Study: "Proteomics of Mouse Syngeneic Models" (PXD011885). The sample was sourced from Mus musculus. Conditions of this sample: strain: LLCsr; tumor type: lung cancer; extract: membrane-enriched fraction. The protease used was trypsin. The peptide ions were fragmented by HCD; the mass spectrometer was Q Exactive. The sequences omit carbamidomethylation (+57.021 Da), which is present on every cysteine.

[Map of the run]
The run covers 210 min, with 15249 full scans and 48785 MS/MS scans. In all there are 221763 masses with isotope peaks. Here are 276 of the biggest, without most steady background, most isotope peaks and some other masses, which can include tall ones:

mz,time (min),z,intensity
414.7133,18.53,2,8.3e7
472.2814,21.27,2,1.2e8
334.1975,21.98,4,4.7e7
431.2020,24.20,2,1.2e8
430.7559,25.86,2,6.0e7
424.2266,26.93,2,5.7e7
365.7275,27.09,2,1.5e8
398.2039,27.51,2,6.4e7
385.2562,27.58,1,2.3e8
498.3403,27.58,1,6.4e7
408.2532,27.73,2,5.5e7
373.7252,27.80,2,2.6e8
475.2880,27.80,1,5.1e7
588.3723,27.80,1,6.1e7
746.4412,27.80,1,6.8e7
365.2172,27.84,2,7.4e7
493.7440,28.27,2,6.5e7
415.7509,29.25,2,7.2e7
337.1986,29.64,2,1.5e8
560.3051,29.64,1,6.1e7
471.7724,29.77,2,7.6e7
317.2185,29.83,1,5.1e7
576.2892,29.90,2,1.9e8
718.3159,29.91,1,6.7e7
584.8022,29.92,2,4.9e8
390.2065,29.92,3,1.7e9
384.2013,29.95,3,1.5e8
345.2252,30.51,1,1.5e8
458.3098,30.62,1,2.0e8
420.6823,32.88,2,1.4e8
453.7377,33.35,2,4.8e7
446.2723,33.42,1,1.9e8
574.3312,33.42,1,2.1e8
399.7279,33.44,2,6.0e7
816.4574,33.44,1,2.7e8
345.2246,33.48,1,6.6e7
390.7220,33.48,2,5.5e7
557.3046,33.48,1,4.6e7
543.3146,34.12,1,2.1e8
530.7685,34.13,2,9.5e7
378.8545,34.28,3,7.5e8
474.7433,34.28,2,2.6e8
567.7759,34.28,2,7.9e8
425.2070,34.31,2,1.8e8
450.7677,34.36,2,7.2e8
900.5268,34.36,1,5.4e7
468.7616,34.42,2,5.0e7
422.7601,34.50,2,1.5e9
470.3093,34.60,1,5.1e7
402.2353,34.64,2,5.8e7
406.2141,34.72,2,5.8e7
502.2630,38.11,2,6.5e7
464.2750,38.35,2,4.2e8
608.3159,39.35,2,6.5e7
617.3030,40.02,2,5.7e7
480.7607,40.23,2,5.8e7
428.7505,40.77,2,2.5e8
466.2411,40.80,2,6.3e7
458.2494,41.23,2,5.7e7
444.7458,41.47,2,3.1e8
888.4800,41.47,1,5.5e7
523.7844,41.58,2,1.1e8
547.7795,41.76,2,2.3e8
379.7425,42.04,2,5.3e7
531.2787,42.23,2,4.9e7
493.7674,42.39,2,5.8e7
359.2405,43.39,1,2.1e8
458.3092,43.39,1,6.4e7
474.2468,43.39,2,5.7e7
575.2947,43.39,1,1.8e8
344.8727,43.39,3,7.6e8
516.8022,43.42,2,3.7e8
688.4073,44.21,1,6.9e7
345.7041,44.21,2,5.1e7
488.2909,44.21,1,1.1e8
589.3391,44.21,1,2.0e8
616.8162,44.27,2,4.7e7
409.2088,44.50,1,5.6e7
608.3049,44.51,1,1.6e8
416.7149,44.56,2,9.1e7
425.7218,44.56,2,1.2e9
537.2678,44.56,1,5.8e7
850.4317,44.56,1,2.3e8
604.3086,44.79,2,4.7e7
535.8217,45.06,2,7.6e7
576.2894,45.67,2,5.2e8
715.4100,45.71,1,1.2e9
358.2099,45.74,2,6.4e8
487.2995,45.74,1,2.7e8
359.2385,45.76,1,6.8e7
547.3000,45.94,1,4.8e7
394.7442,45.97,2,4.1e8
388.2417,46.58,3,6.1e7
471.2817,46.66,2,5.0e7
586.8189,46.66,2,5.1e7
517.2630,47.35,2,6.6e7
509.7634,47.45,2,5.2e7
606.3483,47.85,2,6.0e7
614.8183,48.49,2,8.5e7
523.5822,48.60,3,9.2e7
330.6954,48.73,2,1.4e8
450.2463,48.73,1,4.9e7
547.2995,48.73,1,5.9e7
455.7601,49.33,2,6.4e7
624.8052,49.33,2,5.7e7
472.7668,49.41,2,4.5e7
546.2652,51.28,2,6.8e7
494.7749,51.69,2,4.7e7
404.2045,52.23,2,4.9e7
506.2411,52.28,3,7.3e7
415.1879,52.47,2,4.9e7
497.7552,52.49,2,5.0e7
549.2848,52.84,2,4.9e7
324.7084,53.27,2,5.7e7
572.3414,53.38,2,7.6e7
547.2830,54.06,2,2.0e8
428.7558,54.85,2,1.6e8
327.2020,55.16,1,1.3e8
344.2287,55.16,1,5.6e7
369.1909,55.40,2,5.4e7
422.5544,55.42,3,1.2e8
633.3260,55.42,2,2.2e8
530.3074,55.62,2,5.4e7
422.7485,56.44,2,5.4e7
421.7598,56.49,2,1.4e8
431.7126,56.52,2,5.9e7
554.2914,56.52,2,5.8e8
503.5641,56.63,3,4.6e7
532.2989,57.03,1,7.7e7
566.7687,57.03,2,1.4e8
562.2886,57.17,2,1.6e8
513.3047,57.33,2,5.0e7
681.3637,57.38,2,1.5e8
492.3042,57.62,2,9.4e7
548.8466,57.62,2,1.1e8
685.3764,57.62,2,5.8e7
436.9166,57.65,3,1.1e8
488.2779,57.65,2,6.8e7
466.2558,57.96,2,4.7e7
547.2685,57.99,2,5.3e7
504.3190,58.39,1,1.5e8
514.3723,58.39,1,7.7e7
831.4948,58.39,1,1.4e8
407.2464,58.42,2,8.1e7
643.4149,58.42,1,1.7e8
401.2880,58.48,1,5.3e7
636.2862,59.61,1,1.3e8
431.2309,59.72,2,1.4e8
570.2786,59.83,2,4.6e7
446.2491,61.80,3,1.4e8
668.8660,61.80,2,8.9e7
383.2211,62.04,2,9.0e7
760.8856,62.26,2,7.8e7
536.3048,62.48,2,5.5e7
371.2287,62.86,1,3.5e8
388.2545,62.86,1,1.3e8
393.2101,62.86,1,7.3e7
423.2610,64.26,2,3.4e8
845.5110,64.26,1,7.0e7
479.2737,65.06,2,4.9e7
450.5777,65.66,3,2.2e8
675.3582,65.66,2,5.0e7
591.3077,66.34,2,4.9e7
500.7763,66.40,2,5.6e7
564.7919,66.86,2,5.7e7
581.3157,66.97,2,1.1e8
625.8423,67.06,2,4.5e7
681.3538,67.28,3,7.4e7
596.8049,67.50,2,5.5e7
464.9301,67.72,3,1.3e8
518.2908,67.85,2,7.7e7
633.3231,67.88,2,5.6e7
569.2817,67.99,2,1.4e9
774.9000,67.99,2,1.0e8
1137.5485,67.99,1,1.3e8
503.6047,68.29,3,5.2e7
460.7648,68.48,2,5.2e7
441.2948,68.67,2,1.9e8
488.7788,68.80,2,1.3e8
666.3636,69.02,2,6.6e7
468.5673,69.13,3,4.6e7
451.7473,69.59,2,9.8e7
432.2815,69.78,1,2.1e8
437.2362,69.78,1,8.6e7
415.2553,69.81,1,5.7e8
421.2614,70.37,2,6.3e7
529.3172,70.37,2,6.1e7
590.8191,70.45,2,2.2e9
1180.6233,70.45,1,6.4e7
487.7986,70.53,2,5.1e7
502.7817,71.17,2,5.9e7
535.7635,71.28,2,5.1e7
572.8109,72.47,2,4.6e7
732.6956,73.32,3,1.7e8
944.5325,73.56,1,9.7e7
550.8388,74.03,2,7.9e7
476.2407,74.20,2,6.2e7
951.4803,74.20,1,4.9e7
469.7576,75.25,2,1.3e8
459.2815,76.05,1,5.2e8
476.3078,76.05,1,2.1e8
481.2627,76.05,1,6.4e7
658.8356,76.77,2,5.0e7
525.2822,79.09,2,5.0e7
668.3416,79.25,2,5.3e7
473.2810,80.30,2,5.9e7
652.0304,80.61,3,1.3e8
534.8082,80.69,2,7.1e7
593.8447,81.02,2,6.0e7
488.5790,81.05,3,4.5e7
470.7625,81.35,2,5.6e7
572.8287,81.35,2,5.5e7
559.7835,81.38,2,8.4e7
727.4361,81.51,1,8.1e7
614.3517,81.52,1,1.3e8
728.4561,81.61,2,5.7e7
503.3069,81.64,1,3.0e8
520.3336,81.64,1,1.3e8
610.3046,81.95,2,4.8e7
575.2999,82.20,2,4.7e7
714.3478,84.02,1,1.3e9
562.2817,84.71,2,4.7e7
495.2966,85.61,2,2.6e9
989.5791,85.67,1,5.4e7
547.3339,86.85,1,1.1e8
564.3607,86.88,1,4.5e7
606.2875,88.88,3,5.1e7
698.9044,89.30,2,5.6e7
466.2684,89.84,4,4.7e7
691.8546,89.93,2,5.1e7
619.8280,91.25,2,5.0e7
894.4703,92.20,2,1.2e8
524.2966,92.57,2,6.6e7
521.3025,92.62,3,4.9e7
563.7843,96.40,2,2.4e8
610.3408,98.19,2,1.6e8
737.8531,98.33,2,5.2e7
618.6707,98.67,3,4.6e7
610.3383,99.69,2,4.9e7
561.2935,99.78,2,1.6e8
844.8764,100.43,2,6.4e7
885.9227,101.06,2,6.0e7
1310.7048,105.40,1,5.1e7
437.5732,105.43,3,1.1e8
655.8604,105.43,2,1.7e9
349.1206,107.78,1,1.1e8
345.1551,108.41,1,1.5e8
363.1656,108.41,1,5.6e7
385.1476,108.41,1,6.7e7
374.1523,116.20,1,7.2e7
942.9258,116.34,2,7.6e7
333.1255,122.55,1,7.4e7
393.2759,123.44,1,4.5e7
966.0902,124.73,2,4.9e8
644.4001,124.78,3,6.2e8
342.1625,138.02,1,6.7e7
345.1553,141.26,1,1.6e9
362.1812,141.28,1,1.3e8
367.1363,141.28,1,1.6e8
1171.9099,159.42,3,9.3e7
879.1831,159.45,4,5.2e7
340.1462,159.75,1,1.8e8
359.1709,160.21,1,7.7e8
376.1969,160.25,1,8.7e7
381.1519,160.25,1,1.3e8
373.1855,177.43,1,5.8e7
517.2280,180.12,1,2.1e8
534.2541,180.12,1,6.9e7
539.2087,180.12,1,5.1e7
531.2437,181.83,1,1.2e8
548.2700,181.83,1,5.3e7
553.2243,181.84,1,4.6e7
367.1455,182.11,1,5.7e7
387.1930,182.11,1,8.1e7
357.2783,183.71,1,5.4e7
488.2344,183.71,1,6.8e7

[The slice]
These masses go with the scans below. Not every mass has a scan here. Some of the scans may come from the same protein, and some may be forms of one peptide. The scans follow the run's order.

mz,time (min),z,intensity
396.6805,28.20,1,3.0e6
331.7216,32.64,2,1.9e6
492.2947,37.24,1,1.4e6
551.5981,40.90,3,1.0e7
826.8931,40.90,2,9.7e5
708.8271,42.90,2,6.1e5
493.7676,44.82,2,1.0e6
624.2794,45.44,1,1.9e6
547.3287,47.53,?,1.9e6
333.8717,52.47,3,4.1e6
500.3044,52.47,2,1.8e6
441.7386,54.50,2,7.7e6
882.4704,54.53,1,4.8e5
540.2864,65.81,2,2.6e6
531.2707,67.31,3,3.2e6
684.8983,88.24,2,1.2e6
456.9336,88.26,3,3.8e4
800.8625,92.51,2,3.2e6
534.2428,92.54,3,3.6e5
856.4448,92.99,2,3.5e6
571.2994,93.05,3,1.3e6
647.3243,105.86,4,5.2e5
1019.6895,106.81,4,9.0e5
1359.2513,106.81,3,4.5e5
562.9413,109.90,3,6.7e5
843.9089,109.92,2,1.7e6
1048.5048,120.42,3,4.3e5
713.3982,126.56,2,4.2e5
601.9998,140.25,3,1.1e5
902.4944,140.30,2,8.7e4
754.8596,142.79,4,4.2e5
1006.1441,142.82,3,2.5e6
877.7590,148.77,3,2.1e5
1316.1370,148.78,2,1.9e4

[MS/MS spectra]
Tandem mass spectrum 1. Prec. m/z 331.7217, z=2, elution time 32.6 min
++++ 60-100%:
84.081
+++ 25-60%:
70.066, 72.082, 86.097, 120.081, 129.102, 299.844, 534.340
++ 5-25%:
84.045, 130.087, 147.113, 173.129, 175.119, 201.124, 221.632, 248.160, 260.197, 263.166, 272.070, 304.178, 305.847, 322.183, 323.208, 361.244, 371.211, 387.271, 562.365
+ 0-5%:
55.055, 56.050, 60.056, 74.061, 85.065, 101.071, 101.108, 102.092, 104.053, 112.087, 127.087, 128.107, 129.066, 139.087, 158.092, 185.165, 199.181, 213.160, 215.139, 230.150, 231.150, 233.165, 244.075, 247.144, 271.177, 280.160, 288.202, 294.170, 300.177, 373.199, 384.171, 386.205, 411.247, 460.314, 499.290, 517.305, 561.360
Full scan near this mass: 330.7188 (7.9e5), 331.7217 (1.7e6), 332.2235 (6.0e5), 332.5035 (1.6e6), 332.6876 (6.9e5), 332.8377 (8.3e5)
Fragment matches: nothing assigned
Top hit: unassigned

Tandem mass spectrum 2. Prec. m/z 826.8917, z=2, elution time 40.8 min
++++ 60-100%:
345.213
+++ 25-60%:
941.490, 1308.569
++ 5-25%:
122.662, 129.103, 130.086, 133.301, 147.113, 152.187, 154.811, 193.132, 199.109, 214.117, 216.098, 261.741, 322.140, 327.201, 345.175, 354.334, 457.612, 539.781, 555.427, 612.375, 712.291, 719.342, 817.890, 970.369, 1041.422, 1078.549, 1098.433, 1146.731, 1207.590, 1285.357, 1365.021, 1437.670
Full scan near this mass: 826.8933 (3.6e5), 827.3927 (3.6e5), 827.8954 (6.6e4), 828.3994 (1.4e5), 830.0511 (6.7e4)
Fragment matches:
147.113	y1 +K
345.213	y3 +PT
612.375	y6 +GPL
941.490	y9 +EEA
1078.549	y10 +H
539.781	y10^2+
1207.590	y11 +E
1437.670	y13 +TE
719.342	y13^2+
216.098	b2 +SQ
712.291	b6
970.369	b8 +EE
1041.422	b9 +A
1098.433	b10 +G
1308.569	b12 +PL
129.103	y1-H2O
130.086	y1-NH3
327.201	y3-H2O
817.890	precursor-H2O^2+
199.109	internal PT
Top hit: SQTEEHEEAGPLPTK
Probability correct: 0.99
Source protein: Transmembrane protein 59 (Tmem59, Q9QY73)

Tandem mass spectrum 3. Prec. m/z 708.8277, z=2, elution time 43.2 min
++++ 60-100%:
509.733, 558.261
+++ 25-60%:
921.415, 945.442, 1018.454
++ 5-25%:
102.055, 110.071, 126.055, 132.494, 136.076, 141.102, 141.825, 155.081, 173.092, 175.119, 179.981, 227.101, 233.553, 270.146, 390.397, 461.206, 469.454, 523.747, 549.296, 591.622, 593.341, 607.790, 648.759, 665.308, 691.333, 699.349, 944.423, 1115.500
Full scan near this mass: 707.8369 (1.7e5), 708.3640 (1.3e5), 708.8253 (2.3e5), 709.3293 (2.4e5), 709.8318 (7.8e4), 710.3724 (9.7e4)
Fragment matches:
175.119	y1 +R
549.296	y5
921.415	y8 +PCD
461.206	y8^2+
1018.454	y9 +P
509.733	y9^2+
1115.500	y10 +P
558.261	y10^2+
173.092	b2 +AT
155.081	b2-H2O
227.101	internal EP
102.055	imm. E
Top hit: ATEPPPCDVSTSR
Probability correct: 0.99
Source protein: Transmembrane 7 superfamily member 3 (Tm7sf3, Q9CRG1)

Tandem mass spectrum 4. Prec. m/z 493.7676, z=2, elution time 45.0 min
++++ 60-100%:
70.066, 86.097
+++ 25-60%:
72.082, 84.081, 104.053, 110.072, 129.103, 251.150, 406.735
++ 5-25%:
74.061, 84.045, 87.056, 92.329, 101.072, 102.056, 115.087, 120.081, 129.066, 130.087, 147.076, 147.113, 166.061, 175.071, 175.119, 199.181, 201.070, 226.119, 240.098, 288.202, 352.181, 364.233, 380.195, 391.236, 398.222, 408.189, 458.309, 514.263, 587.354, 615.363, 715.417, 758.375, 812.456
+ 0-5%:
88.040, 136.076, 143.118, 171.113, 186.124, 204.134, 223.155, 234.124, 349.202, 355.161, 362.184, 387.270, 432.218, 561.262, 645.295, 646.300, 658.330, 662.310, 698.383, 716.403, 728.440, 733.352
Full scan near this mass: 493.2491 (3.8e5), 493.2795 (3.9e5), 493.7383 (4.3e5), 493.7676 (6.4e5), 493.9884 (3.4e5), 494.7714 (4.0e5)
Fragment matches:
175.119	y1 +R
288.202	y2 +L
387.270	y3 +V
458.309	y4 +A
587.354	y5 +E
715.417	y6 +Q
812.456	y7 +P
406.735	y7^2+
175.071	b2 +SS
698.383	y6-NH3
349.202	y6-H2O^2+
398.222	y7-NH3^2+
147.076	a2
143.118	internal AV-CO
171.113	internal AV
226.119	internal PQ
355.161	internal PQE
70.066	imm. P
72.082	imm. V
84.045	imm. E-H2O
86.097	imm. L/I
101.072	imm. Q
102.056	imm. E
Top hit: SSPQEAVLR
Probability correct: 0.99
Source protein: Transmembrane 7 superfamily member 3 (Tm7sf3, Q9CRG1)

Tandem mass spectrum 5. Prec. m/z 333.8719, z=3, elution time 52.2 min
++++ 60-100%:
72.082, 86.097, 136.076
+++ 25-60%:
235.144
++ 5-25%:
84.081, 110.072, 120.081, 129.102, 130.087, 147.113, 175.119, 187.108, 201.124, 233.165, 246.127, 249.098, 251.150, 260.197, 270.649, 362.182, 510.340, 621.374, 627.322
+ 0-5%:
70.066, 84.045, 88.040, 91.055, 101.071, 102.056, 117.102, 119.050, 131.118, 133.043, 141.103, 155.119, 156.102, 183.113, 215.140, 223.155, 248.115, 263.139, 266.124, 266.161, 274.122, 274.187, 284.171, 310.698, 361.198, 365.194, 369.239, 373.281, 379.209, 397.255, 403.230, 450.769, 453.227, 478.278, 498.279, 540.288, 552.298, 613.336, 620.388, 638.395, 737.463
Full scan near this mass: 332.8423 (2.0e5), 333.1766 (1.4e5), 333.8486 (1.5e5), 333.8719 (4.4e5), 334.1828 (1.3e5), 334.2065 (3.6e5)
Fragment matches:
147.113	y1 +K
260.197	y2 +L
373.281	y3 +L
510.340	y4 +H
638.395	y5 +Q
737.463	y6 +V
369.239	y6^2+
450.769	y7^2+ +Y
263.139	b2 +VY
627.322	b5 +VQH
129.102	y1-H2O
130.087	y1-NH3
621.374	y5-NH3
235.144	a2
223.155	internal HL-CO
251.150	internal HL
266.124	internal QH
365.194	internal VQH
379.209	internal QHL
478.278	internal VQHL
72.082	imm. V
84.045	imm. Q-NH3
84.081	imm. K-NH3
86.097	imm. L/I
101.071	imm. Q
110.072	imm. H
136.076	imm. Y
Top hit: VYVQHLLK
Probability correct: 0.99
Source protein: NADPH--cytochrome P450 reductase (Por, P37040)

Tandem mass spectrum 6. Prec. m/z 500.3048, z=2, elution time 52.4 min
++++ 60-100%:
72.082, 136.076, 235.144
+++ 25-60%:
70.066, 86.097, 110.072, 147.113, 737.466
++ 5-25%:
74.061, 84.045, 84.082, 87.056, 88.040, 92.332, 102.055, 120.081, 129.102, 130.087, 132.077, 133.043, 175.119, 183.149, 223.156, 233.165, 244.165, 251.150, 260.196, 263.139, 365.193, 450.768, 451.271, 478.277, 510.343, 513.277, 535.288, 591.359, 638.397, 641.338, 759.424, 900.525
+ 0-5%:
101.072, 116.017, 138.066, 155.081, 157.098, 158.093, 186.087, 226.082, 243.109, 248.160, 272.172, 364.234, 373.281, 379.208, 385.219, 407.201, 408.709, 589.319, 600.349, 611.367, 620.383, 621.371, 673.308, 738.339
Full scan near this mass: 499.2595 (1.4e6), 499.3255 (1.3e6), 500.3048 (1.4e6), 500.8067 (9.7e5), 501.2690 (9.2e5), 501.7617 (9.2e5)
Same neutral mass as scan 5, in a different charge state and at about the same time. The peaks in common include that scan's b2, y1, y2, y3, y4, y5, y6 and y7^2+.
Fragment matches:
147.113	y1 +K
260.196	y2 +L
373.281	y3 +L
510.343	y4 +H
638.397	y5 +Q
737.466	y6 +V
900.525	y7 +Y
450.768	y7^2+
263.139	b2 +VY
129.102	y1-H2O
130.087	y1-NH3
621.371	y5-NH3
235.144	a2
223.156	internal HL-CO
251.150	internal HL
364.234	internal HLL
365.193	internal VQH
379.208	internal QHL
478.277	internal VQHL
72.082	imm. V
84.045	imm. Q-NH3
84.082	imm. K-NH3
86.097	imm. L/I
101.072	imm. Q
110.072	imm. H
136.076	imm. Y
451.271	y7^2+ isotope
Top hit: VYVQHLLK
Probability correct: 0.99
Source protein: NADPH--cytochrome P450 reductase (Por, P37040)

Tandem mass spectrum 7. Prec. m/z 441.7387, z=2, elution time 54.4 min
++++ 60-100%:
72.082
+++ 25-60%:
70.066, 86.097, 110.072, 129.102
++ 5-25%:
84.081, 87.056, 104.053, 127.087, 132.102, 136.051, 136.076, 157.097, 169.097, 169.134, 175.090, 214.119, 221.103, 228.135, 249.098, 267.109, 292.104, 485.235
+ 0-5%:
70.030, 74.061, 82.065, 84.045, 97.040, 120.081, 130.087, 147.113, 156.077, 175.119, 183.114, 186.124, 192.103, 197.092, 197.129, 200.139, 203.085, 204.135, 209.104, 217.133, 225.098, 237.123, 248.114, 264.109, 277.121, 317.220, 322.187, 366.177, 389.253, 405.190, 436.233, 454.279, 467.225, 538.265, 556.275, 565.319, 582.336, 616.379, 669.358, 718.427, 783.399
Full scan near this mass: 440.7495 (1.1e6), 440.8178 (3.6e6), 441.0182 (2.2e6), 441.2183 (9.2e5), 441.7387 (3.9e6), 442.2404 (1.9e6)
Fragment matches:
132.102	y1 +I
485.235	y4 +HSE
556.275	y5 +A
669.358	y6 +L
783.399	y7 +N
214.119	b2 +VN
467.225	y4-H2O
538.265	y5-H2O
197.092	b2-NH3
186.124	a2
322.187	internal LAH
436.233	internal NLAH
72.082	imm. V
84.045	imm. E-H2O
86.097	imm. L/I
87.056	imm. N
110.072	imm. H
Top hit: VNLAHSEI
Probability correct: 0.99
Source protein: Transmembrane protein 59 (Tmem59, Q9QY73)

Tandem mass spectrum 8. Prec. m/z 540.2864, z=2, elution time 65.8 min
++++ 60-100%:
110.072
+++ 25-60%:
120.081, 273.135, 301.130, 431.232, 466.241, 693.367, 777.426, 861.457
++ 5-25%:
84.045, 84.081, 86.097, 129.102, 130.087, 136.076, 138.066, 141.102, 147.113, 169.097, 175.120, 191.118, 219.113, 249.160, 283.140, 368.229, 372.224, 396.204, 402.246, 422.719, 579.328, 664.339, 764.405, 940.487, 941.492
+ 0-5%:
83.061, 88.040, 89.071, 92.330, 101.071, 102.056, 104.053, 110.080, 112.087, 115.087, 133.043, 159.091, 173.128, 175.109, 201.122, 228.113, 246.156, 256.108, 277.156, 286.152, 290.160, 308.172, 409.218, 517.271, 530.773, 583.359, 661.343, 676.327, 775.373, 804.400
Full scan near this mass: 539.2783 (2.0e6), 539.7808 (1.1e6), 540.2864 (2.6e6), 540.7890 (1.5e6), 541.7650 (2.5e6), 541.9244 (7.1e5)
Fragment matches:
175.120	y1 +R
246.156	y2 +A
409.218	y3 +Y
466.241	y4 +G
579.328	y5 +I
693.367	y6 +N
764.405	y7 +A
861.457	y8 +P
431.232	y8^2+
219.113	b2 +FA
422.719	y8-NH3^2+
191.118	a2
141.102	internal AP-CO
169.097	internal AP
283.140	internal PAN
86.097	imm. L/I
112.087	imm. R-NH3
120.081	imm. F
136.076	imm. Y
Top hit: FAPANIGYAR
Probability correct: 0.99
Source protein: Transmembrane 7 superfamily member 3 (Tm7sf3, Q9CRG1)
Another precursor seems to contribute: HYLFDVQR (2+, m/z 539.28): b2 301.130, y3 402.246, y4 517.271, y5 664.339, b6 775.373, y6 777.426, y7 940.487

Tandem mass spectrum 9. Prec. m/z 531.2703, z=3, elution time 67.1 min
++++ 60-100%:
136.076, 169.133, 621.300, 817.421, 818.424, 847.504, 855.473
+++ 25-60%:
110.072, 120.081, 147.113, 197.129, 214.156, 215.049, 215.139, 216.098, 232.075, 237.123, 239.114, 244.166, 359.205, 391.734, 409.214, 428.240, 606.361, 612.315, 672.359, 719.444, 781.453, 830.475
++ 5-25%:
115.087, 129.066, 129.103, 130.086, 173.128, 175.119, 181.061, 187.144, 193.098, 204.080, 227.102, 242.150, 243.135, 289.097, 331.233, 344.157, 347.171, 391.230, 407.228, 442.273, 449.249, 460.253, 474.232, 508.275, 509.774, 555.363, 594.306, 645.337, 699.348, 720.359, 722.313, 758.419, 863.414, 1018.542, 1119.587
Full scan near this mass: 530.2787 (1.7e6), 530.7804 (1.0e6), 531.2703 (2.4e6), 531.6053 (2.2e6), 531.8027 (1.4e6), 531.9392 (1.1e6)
Fragment matches:
147.113	y1 +K
244.166	y2 +P
407.228	y3 +Y
508.275	y4 +T
645.337	y5 +H
758.419	y6 +L
855.473	y7 +P
428.240	y7^2+
1018.542	y8 +Y
509.774	y8^2+
1119.587	y9 +T
232.075	b2 +AC
129.103	y1-H2O
130.086	y1-NH3
672.359	y11-NH3^2+
204.080	a2
449.249	internal PLHT
612.315	internal PLHTY
110.072	imm. H
136.076	imm. Y
Top hit: ACQLTYPLHTYPK
Probability correct: 0.99
Source protein: Transmembrane protein 59 (Tmem59, Q9QY73)

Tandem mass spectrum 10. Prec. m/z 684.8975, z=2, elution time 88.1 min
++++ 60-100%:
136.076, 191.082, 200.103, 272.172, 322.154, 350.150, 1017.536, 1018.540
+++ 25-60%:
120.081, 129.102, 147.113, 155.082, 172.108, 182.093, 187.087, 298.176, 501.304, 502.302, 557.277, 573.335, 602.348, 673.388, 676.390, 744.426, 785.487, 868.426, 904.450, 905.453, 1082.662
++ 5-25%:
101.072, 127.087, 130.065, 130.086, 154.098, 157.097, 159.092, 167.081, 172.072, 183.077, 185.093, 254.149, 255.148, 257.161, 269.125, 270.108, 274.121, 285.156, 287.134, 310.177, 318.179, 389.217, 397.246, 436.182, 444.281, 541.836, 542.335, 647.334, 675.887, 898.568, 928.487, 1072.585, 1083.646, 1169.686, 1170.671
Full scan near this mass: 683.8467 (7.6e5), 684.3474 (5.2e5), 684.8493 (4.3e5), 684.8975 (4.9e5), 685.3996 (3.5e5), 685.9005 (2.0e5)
Fragment matches:
147.113	y1 +K
318.179	y3 +GN
389.217	y4 +A
502.302	y5 +L
573.335	y6 +A
785.487	y8 +VI
898.568	y9 +I
1082.662	y11 +PS
541.836	y11^2+
1169.686	y12 +S
200.103	b2 +QA
287.134	b3 +S
129.102	y1-H2O
130.086	y1-NH3
182.093	b2-H2O
183.077	b2-NH3
269.125	b3-H2O
270.108	b3-NH3
101.072	a1
172.108	a2
675.887	precursor-H2O^2+
676.390	precursor-NH3^2+
298.176	internal PSI
397.246	internal PSIV
542.335	y11^2+ isotope
Top hit: QASPSIVIALAGNK
Probability correct: 0.99
Source protein: Ras-related protein Rab-5B (Rab5b, P61021)

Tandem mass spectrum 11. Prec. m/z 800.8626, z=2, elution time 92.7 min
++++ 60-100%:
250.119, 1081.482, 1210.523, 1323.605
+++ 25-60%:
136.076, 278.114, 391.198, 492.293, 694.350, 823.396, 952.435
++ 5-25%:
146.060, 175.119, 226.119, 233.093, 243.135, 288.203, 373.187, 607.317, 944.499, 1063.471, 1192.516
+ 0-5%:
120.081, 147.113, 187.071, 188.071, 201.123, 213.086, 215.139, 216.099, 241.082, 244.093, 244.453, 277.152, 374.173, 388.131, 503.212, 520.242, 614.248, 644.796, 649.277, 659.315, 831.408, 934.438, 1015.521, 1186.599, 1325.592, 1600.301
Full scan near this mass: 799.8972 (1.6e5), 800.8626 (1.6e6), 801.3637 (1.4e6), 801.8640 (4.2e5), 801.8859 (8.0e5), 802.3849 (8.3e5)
Fragment matches:
175.119	y1 +R
288.203	y2 +L
492.293	y4 +GF
607.317	y5 +D
694.350	y6 +S
823.396	y7 +E
952.435	y8 +E
1081.482	y9 +E
1210.523	y10 +E
1323.605	y11 +L
278.114	b2 +NY
391.198	b3 +L
520.242	b4 +E
649.277	b5 +E
1063.471	y9-H2O
1192.516	y10-H2O
373.187	b3-H2O
374.173	b3-NH3
503.212	b4-NH3
250.119	a2
215.139	internal LE-CO
243.135	internal LE
120.081	imm. F
136.076	imm. Y
Top hit: NYLEEEESDGFLR
Probability correct: 0.99
Source protein: Transmembrane protein 59 (Tmem59, Q9QY73)

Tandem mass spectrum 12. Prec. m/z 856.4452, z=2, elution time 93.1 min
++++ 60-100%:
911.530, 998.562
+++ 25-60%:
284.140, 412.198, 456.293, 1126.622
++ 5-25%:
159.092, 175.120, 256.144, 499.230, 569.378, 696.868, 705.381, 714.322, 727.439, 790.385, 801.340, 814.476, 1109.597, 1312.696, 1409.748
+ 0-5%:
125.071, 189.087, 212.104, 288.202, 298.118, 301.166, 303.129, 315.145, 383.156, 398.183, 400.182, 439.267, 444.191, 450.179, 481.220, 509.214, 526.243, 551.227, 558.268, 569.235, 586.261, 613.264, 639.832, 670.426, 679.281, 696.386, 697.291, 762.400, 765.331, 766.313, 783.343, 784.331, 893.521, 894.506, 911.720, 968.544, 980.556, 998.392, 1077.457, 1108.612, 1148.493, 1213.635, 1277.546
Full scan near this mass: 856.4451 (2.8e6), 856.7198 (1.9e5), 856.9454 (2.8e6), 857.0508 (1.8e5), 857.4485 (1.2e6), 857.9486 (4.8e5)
Fragment matches:
175.120	y1 +R
288.202	y2 +L
456.293	y4 +PA
569.378	y5 +L
670.426	y6 +T
727.439	y7 +G
814.476	y8 +S
911.530	y9 +P
998.562	y10 +S
1126.622	y11 +Q
1312.696	y12 +W
1409.748	y13 +P
705.381	y13^2+
762.400	y14^2+ +N
189.087	b2 +TS
303.129	b3 +N
400.182	b4 +P
586.261	b5 +W
714.322	b6 +Q
801.340	b7 +S
439.267	y4-NH3
893.521	y9-H2O
894.506	y9-NH3
980.556	y10-H2O
1108.612	y11-H2O
1109.597	y11-NH3
696.868	y13-NH3^2+
383.156	b4-NH3
569.235	b5-NH3
697.291	b6-NH3
783.343	b7-H2O
784.331	b7-NH3
558.268	a5
212.104	internal NP
256.144	internal PW-CO
284.140	internal PW
315.145	internal WQ
398.183	internal NPW
412.198	internal PWQ
499.230	internal PWQS
526.243	internal NPWQ
159.092	imm. W
Top hit: TSNPWQSPSGTLPALR
Probability correct: 0.99
Source protein: Metaxin-1 (Mtx1, P47802)

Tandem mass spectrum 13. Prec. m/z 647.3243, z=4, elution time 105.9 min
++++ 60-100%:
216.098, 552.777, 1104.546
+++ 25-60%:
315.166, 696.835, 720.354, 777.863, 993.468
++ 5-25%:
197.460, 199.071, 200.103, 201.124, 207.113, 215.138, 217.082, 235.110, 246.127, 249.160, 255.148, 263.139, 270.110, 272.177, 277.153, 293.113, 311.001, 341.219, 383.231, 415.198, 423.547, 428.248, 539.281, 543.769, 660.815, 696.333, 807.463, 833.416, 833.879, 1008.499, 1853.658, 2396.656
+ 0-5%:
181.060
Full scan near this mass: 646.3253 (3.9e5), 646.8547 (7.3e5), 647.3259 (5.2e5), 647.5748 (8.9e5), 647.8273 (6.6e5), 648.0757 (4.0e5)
Fragment matches:
1104.546	y9
552.777	y9^2+
660.815	y11^2+ +SE
696.333	y12^2+ +A
777.863	y13^2+ +Y
216.098	b2 +TN
315.166	b3 +V
428.248	b4 +L
720.354	b6 +YE
543.769	y9-H2O^2+
199.071	b2-NH3
200.103	internal AQ
207.113	internal YA-CO
217.082	internal SE
235.110	internal YA
249.160	internal LY-CO
277.153	internal LY
293.113	internal YE
696.835	y12^2+ isotope
Top hit: TNVLYELAQYASEPSEQEHLHK
Probability correct: 0.90
Source protein: NADPH--cytochrome P450 reductase (Por, P37040)

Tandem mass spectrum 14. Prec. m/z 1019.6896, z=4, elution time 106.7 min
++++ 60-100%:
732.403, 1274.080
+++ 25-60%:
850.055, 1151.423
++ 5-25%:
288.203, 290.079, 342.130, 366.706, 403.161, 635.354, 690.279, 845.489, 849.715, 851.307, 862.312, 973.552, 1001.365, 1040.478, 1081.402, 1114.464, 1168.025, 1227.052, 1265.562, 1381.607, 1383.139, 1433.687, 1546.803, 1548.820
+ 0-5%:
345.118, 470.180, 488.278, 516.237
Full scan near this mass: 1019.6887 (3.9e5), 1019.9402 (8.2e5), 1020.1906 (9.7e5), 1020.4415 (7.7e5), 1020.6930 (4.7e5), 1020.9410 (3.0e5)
Fragment matches:
288.203	y2 +LR
488.278	y4 +AE
635.354	y5 +F
732.403	y6 +P
366.706	y6^2+
845.489	y7 +L
973.552	y8 +Q
1433.687	y12
1168.025	y19^2+
1274.080	y21^2+ +PD
849.715	y21^3+
1381.607	y23^2+ +SQ
403.161	b3 +LEC
690.279	b6 +ESA
1151.423	b10
1265.562	y21-NH3^2+
290.079	internal EC
342.130	internal PDE
850.055	y21^3+ isotope
Top hit: LECESACTEAYSQPDEQYACHLGCQDQLPFAELR
Probability correct: 0.90
Source protein: Transmembrane protein 59 (Tmem59, Q9QY73)

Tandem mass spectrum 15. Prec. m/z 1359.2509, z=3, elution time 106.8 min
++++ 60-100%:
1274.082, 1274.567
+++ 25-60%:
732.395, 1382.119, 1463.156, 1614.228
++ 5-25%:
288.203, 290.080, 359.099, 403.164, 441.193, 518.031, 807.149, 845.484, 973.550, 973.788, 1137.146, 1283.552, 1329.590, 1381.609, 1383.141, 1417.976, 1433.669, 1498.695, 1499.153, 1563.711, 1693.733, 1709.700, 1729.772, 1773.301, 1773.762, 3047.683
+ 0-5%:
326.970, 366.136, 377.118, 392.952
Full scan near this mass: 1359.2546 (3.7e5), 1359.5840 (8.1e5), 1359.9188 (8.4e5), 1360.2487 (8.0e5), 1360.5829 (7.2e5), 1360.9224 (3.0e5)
The same neutral mass as scan 14, at another charge and at about the same time. Shared peaks include scan 14's b3, y2, y6, y7, y8, y12, y21^2+ and y23^2+.
Fragment matches:
288.203	y2 +LR
732.395	y6
845.484	y7 +L
973.550	y8 +Q
1433.669	y12
1274.082	y21^2+
1381.609	y23^2+ +SQ
1463.156	y24^2+ +Y
1498.695	y25^2+ +A
1693.733	y28^2+ +CTE
403.164	b3 +LEC
1329.590	y22-NH3^2+
290.080	internal EC
1382.119	y23^2+ isotope
Top hit: LECESACTEAYSQPDEQYACHLGCQDQLPFAELR
Probability correct: 0.90
Source protein: Transmembrane protein 59 (Tmem59, Q9QY73)

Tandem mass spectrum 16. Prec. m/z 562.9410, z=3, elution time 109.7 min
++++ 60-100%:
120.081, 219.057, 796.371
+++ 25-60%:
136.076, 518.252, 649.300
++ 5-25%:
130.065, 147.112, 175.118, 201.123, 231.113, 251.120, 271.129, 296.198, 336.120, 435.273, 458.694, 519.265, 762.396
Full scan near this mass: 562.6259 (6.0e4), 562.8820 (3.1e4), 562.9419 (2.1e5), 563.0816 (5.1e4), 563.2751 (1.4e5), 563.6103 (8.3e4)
Fragment matches:
147.112	y1 +K
518.252	y4 +NEQ
649.300	y5 +M
796.371	y6 +F
201.123	b2 +LS
762.396	b7
251.120	y4-NH3^2+
296.198	b3-H2O
336.120	internal YGD
120.081	imm. F
136.076	imm. Y
Top hit: LSIYGDLEFMNEQK
Probability correct: 0.90
Source protein: Transmembrane protein 59 (Tmem59, Q9QY73)

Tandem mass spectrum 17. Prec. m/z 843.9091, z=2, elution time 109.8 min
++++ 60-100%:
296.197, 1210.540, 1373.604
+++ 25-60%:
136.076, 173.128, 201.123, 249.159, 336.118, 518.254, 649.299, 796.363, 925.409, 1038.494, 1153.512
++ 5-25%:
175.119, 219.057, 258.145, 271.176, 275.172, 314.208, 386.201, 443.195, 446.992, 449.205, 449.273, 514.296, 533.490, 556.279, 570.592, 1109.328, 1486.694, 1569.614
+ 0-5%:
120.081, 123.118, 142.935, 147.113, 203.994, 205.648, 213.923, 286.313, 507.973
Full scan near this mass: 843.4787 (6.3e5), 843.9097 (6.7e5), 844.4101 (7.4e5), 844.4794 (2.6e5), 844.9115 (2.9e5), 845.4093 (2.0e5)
Same neutral mass as scan 16, at another charge and at about the same time. Shared peaks include that scan's b2, y1, y4, y5 and y6.
Fragment matches:
147.113	y1 +K
275.172	y2 +Q
518.254	y4 +NE
649.299	y5 +M
796.363	y6 +F
925.409	y7 +E
1153.512	y9 +DL
1210.540	y10 +G
1373.604	y11 +Y
1486.694	y12 +I
201.123	b2 +LS
314.208	b3 +I
258.145	y2-NH3
386.201	y3-H2O
296.197	b3-H2O
173.128	a2
336.118	internal YGD
449.205	internal IYGD
120.081	imm. F
136.076	imm. Y
Top hit: LSIYGDLEFMNEQK
Probability correct: 0.99
Source protein: Transmembrane protein 59 (Tmem59, Q9QY73)

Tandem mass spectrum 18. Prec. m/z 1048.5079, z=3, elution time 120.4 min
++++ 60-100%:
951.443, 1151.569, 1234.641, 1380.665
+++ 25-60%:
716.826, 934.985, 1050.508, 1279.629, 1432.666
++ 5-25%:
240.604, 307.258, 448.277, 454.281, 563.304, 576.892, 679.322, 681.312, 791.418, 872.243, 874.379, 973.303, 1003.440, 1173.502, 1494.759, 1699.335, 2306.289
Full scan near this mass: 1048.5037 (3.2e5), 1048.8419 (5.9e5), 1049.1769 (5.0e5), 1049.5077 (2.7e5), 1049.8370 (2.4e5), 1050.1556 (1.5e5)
Fragment matches:
448.277	y4
563.304	y5 +D
791.418	y7 +LD
951.443	y8 +C
1050.508	y9 +V
1151.569	y10 +T
1279.629	y11 +Q
1380.665	y12 +T
874.379	b7
1003.440	b8 +E
681.312	b12^2+
1432.666	b13 +A
716.826	b13^2+
1173.502	b10-H2O
Top hit: GQFHEFQESTIGAAFLTQTVCLDDTTVK
Probability correct: 0.90
Source protein: Ras-related protein Rab-5A (Rab5a, Q9CQD1)

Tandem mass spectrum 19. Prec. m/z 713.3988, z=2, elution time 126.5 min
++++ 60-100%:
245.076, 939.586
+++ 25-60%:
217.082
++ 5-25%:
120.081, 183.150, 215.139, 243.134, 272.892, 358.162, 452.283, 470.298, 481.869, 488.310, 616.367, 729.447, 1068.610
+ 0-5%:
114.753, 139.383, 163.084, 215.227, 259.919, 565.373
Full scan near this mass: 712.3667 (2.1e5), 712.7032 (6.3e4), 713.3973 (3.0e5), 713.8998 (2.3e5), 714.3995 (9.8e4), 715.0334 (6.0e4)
Fragment matches:
488.310	y4
616.367	y5 +Q
729.447	y6 +L
939.586	y8 +PL
470.298	y8^2+
245.076	b2 +DE
358.162	b3 +L
217.082	a2
215.139	internal EL-CO
243.134	internal EL
452.283	internal PLLQ
565.373	internal PLLQL
Top hit: DELEPLLQLVEK
Probability correct: 0.99
Source protein: Something about silencing protein 10 (Utp3, Q9JI13)

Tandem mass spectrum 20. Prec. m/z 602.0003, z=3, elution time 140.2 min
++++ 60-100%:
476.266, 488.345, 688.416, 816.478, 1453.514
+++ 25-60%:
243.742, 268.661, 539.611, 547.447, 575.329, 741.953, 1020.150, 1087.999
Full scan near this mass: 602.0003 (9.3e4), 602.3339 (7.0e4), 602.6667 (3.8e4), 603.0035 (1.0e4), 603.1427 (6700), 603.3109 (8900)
Fragment matches:
476.266	y4
575.329	y5 +V
688.416	y6 +L
816.478	y7 +Q
Top hit: LNDGQFTVIQLVGMLR
Probability correct: 0.90
Source protein: Ephrin type-B receptor 3 (Ephb3, P54754) (or a close relative)

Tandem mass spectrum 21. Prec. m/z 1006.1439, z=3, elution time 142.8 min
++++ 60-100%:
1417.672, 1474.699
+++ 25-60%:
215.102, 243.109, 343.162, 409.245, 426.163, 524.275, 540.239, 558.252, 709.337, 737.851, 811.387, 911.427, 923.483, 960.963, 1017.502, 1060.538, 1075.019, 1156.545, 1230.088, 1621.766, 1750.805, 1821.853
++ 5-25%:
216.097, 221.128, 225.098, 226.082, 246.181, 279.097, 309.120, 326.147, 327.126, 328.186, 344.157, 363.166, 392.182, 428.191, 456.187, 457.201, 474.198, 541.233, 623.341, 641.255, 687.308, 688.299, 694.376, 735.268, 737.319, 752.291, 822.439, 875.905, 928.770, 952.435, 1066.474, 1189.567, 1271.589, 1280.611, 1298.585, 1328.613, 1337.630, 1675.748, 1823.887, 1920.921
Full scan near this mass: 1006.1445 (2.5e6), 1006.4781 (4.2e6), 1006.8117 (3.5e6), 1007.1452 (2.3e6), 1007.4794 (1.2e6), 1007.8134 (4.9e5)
Fragment matches:
246.181	y2 +VK
409.245	y3 +Y
524.275	y4 +D
623.341	y5 +V
694.376	y6 +A
822.439	y7 +Q
923.483	y8 +T
1060.538	y9 +H
1189.567	y10 +E
1417.672	y12 +PM
709.337	y12^2+
1474.699	y13 +G
737.851	y13^2+
1621.766	y14 +F
811.387	y14^2+
1750.805	y15 +E
875.905	y15^2+
1821.853	y16 +A
911.427	y16^2+
1920.921	y17 +V
960.963	y17^2+
1017.502	y18^2+ +I
1075.019	y19^2+ +D
1156.545	y20^2+ +Y
1230.088	y21^2+ +F
1280.611	y22^2+ +T
1337.630	y23^2+ +N
215.102	b2 +DV
343.162	b3 +Q
457.201	b4 +N
558.252	b5 +T
952.435	y17-NH3^2+
1271.589	y22-H2O^2+
1328.613	y23-H2O^2+
540.239	b5-H2O
541.233	b5-NH3
687.308	b6-H2O
688.299	b6-NH3
216.097	internal NT
243.109	internal QN
279.097	internal YD
326.147	internal QNT-H2O
328.186	internal DIV
344.157	internal QNT
363.166	internal NTF
392.182	internal YDI
426.163	internal FYD
Top hit: DVQNTFYDIVAEFGPMEHTQAVDYVK
Probability correct: 0.99
Source protein: NADPH--cytochrome P450 reductase (Por, P37040)

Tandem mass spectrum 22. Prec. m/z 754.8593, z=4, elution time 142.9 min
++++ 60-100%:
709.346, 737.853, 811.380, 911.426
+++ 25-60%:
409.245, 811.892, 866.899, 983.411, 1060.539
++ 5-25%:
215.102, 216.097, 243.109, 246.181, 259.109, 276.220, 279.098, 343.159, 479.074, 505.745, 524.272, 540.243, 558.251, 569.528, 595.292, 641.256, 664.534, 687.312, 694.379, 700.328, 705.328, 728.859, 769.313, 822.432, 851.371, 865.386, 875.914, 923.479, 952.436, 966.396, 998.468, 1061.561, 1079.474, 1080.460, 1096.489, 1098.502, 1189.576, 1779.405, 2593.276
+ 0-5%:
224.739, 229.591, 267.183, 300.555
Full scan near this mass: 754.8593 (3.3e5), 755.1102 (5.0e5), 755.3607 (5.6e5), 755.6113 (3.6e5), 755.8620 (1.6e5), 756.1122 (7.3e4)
Same neutral mass as scan 21, at another charge and at about the same time. The peaks in common include scan 21's y8, y9, y10, y12^2+, y13^2+, y14^2+, y15^2+ and y16^2+.
Fragment matches:
246.181	y2 +VK
409.245	y3 +Y
524.272	y4 +D
694.379	y6 +AV
822.432	y7 +Q
923.479	y8 +T
1060.539	y9 +H
1189.576	y10 +E
595.292	y10^2+
709.346	y12^2+ +PM
737.853	y13^2+ +G
811.380	y14^2+ +F
875.914	y15^2+ +E
911.426	y16^2+ +A
215.102	b2 +DV
343.159	b3 +Q
558.251	b5 +NT
705.328	b6 +F
983.411	b8 +YD
1096.489	b9 +I
700.328	y12-H2O^2+
728.859	y13-H2O^2+
866.899	y15-H2O^2+
952.436	y17-NH3^2+
540.243	b5-H2O
687.312	b6-H2O
851.371	b7-NH3
966.396	b8-NH3
1079.474	b9-NH3
216.097	internal NT
243.109	internal QN
279.098	internal YD
Top hit: DVQNTFYDIVAEFGPMEHTQAVDYVK
Probability correct: 0.99
Source protein: NADPH--cytochrome P450 reductase (Por, P37040)

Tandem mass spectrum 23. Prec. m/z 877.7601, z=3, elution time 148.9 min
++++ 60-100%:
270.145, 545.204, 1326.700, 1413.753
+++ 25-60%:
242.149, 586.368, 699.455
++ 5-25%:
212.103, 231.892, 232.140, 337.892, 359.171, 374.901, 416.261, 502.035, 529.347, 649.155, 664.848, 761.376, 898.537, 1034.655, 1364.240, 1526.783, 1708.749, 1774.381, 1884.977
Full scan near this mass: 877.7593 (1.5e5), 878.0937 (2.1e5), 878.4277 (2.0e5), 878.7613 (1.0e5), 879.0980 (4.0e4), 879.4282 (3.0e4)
Fragment matches:
232.140	y2 +GR
416.261	y4 +AL
529.347	y5 +L
586.368	y6 +G
699.455	y7 +L
898.537	y9 +QA
1326.700	y13
1413.753	y14 +S
1884.977	y18
270.145	b3 +[Acetyl]-AGV
545.204	b5 +CD
242.149	a3
212.103	internal PN
359.171	internal PNF
Top hit: [Acetyl]-AGVCDMAPNFLSPSEDQALGLALGR
Probability correct: 0.90
Source protein: Single Ig IL-1-related receptor (Sigirr, Q9JLZ8)

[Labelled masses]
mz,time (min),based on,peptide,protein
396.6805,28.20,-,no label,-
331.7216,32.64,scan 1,no label,-
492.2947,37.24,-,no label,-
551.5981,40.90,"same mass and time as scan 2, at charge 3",SQTEEHEEAGPLPTK,Tmem59
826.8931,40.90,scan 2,SQTEEHEEAGPLPTK,Tmem59
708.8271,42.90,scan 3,ATEPPPCDVSTSR,Tm7sf3
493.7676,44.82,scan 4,SSPQEAVLR,Tm7sf3
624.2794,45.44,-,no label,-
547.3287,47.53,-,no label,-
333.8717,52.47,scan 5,VYVQHLLK,Por
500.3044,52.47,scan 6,VYVQHLLK,Por
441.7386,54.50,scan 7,VNLAHSEI,Tmem59
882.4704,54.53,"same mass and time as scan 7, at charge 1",VNLAHSEI,Tmem59
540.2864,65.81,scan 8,FAPANIGYAR,Tm7sf3
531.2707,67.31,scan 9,ACQLTYPLHTYPK,Tmem59
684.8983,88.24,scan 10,QASPSIVIALAGNK,Rab5b
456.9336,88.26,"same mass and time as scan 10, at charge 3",QASPSIVIALAGNK,Rab5b
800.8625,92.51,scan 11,NYLEEEESDGFLR,Tmem59
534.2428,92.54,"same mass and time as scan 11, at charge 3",NYLEEEESDGFLR,Tmem59
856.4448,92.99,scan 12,TSNPWQSPSGTLPALR,Mtx1
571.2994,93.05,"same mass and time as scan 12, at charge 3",TSNPWQSPSGTLPALR,Mtx1
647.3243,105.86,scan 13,TNVLYELAQYASEPSEQEHLHK,Por
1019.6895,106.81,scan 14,LECESACTEAYSQPDEQYACHLGCQDQLPFAELR,Tmem59
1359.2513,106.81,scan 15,LECESACTEAYSQPDEQYACHLGCQDQLPFAELR,Tmem59
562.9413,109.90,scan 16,LSIYGDLEFMNEQK,Tmem59
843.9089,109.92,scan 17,LSIYGDLEFMNEQK,Tmem59
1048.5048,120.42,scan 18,GQFHEFQESTIGAAFLTQTVCLDDTTVK,Rab5a
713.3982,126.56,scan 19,DELEPLLQLVEK,Utp3
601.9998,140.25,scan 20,LNDGQFTVIQLVGMLR,Ephb3 (or a close relative)
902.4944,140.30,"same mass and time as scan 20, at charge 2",LNDGQFTVIQLVGMLR,Ephb3 (or a close relative)
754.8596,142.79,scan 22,DVQNTFYDIVAEFGPMEHTQAVDYVK,Por
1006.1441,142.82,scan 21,DVQNTFYDIVAEFGPMEHTQAVDYVK,Por
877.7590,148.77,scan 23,[Acetyl]-AGVCDMAPNFLSPSEDQALGLALGR,Sigirr
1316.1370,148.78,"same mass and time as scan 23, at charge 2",[Acetyl]-AGVCDMAPNFLSPSEDQALGLALGR,Sigirr

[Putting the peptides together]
- Scans 2, 7, 9, 11, 14, 15, 16 and 17: 6 peptides of Transmembrane protein 59 (Tmem59, Q9QY73). These scans cover residues 51-63, 94-127, 220-232, 274-287 and 301-323 of its 323 residues.
- Scans 3, 4 and 8: 3 peptides of Transmembrane 7 superfamily member 3 (Tm7sf3, Q9CRG1). These scans cover residues 43-51 and 159-181 of its 565 residues.
- Scans 5, 6, 13, 21 and 22: 3 peptides of NADPH--cytochrome P450 reductase (Por, P37040). These scans cover residues 383-404, 603-610 and 639-664 of its 678 residues.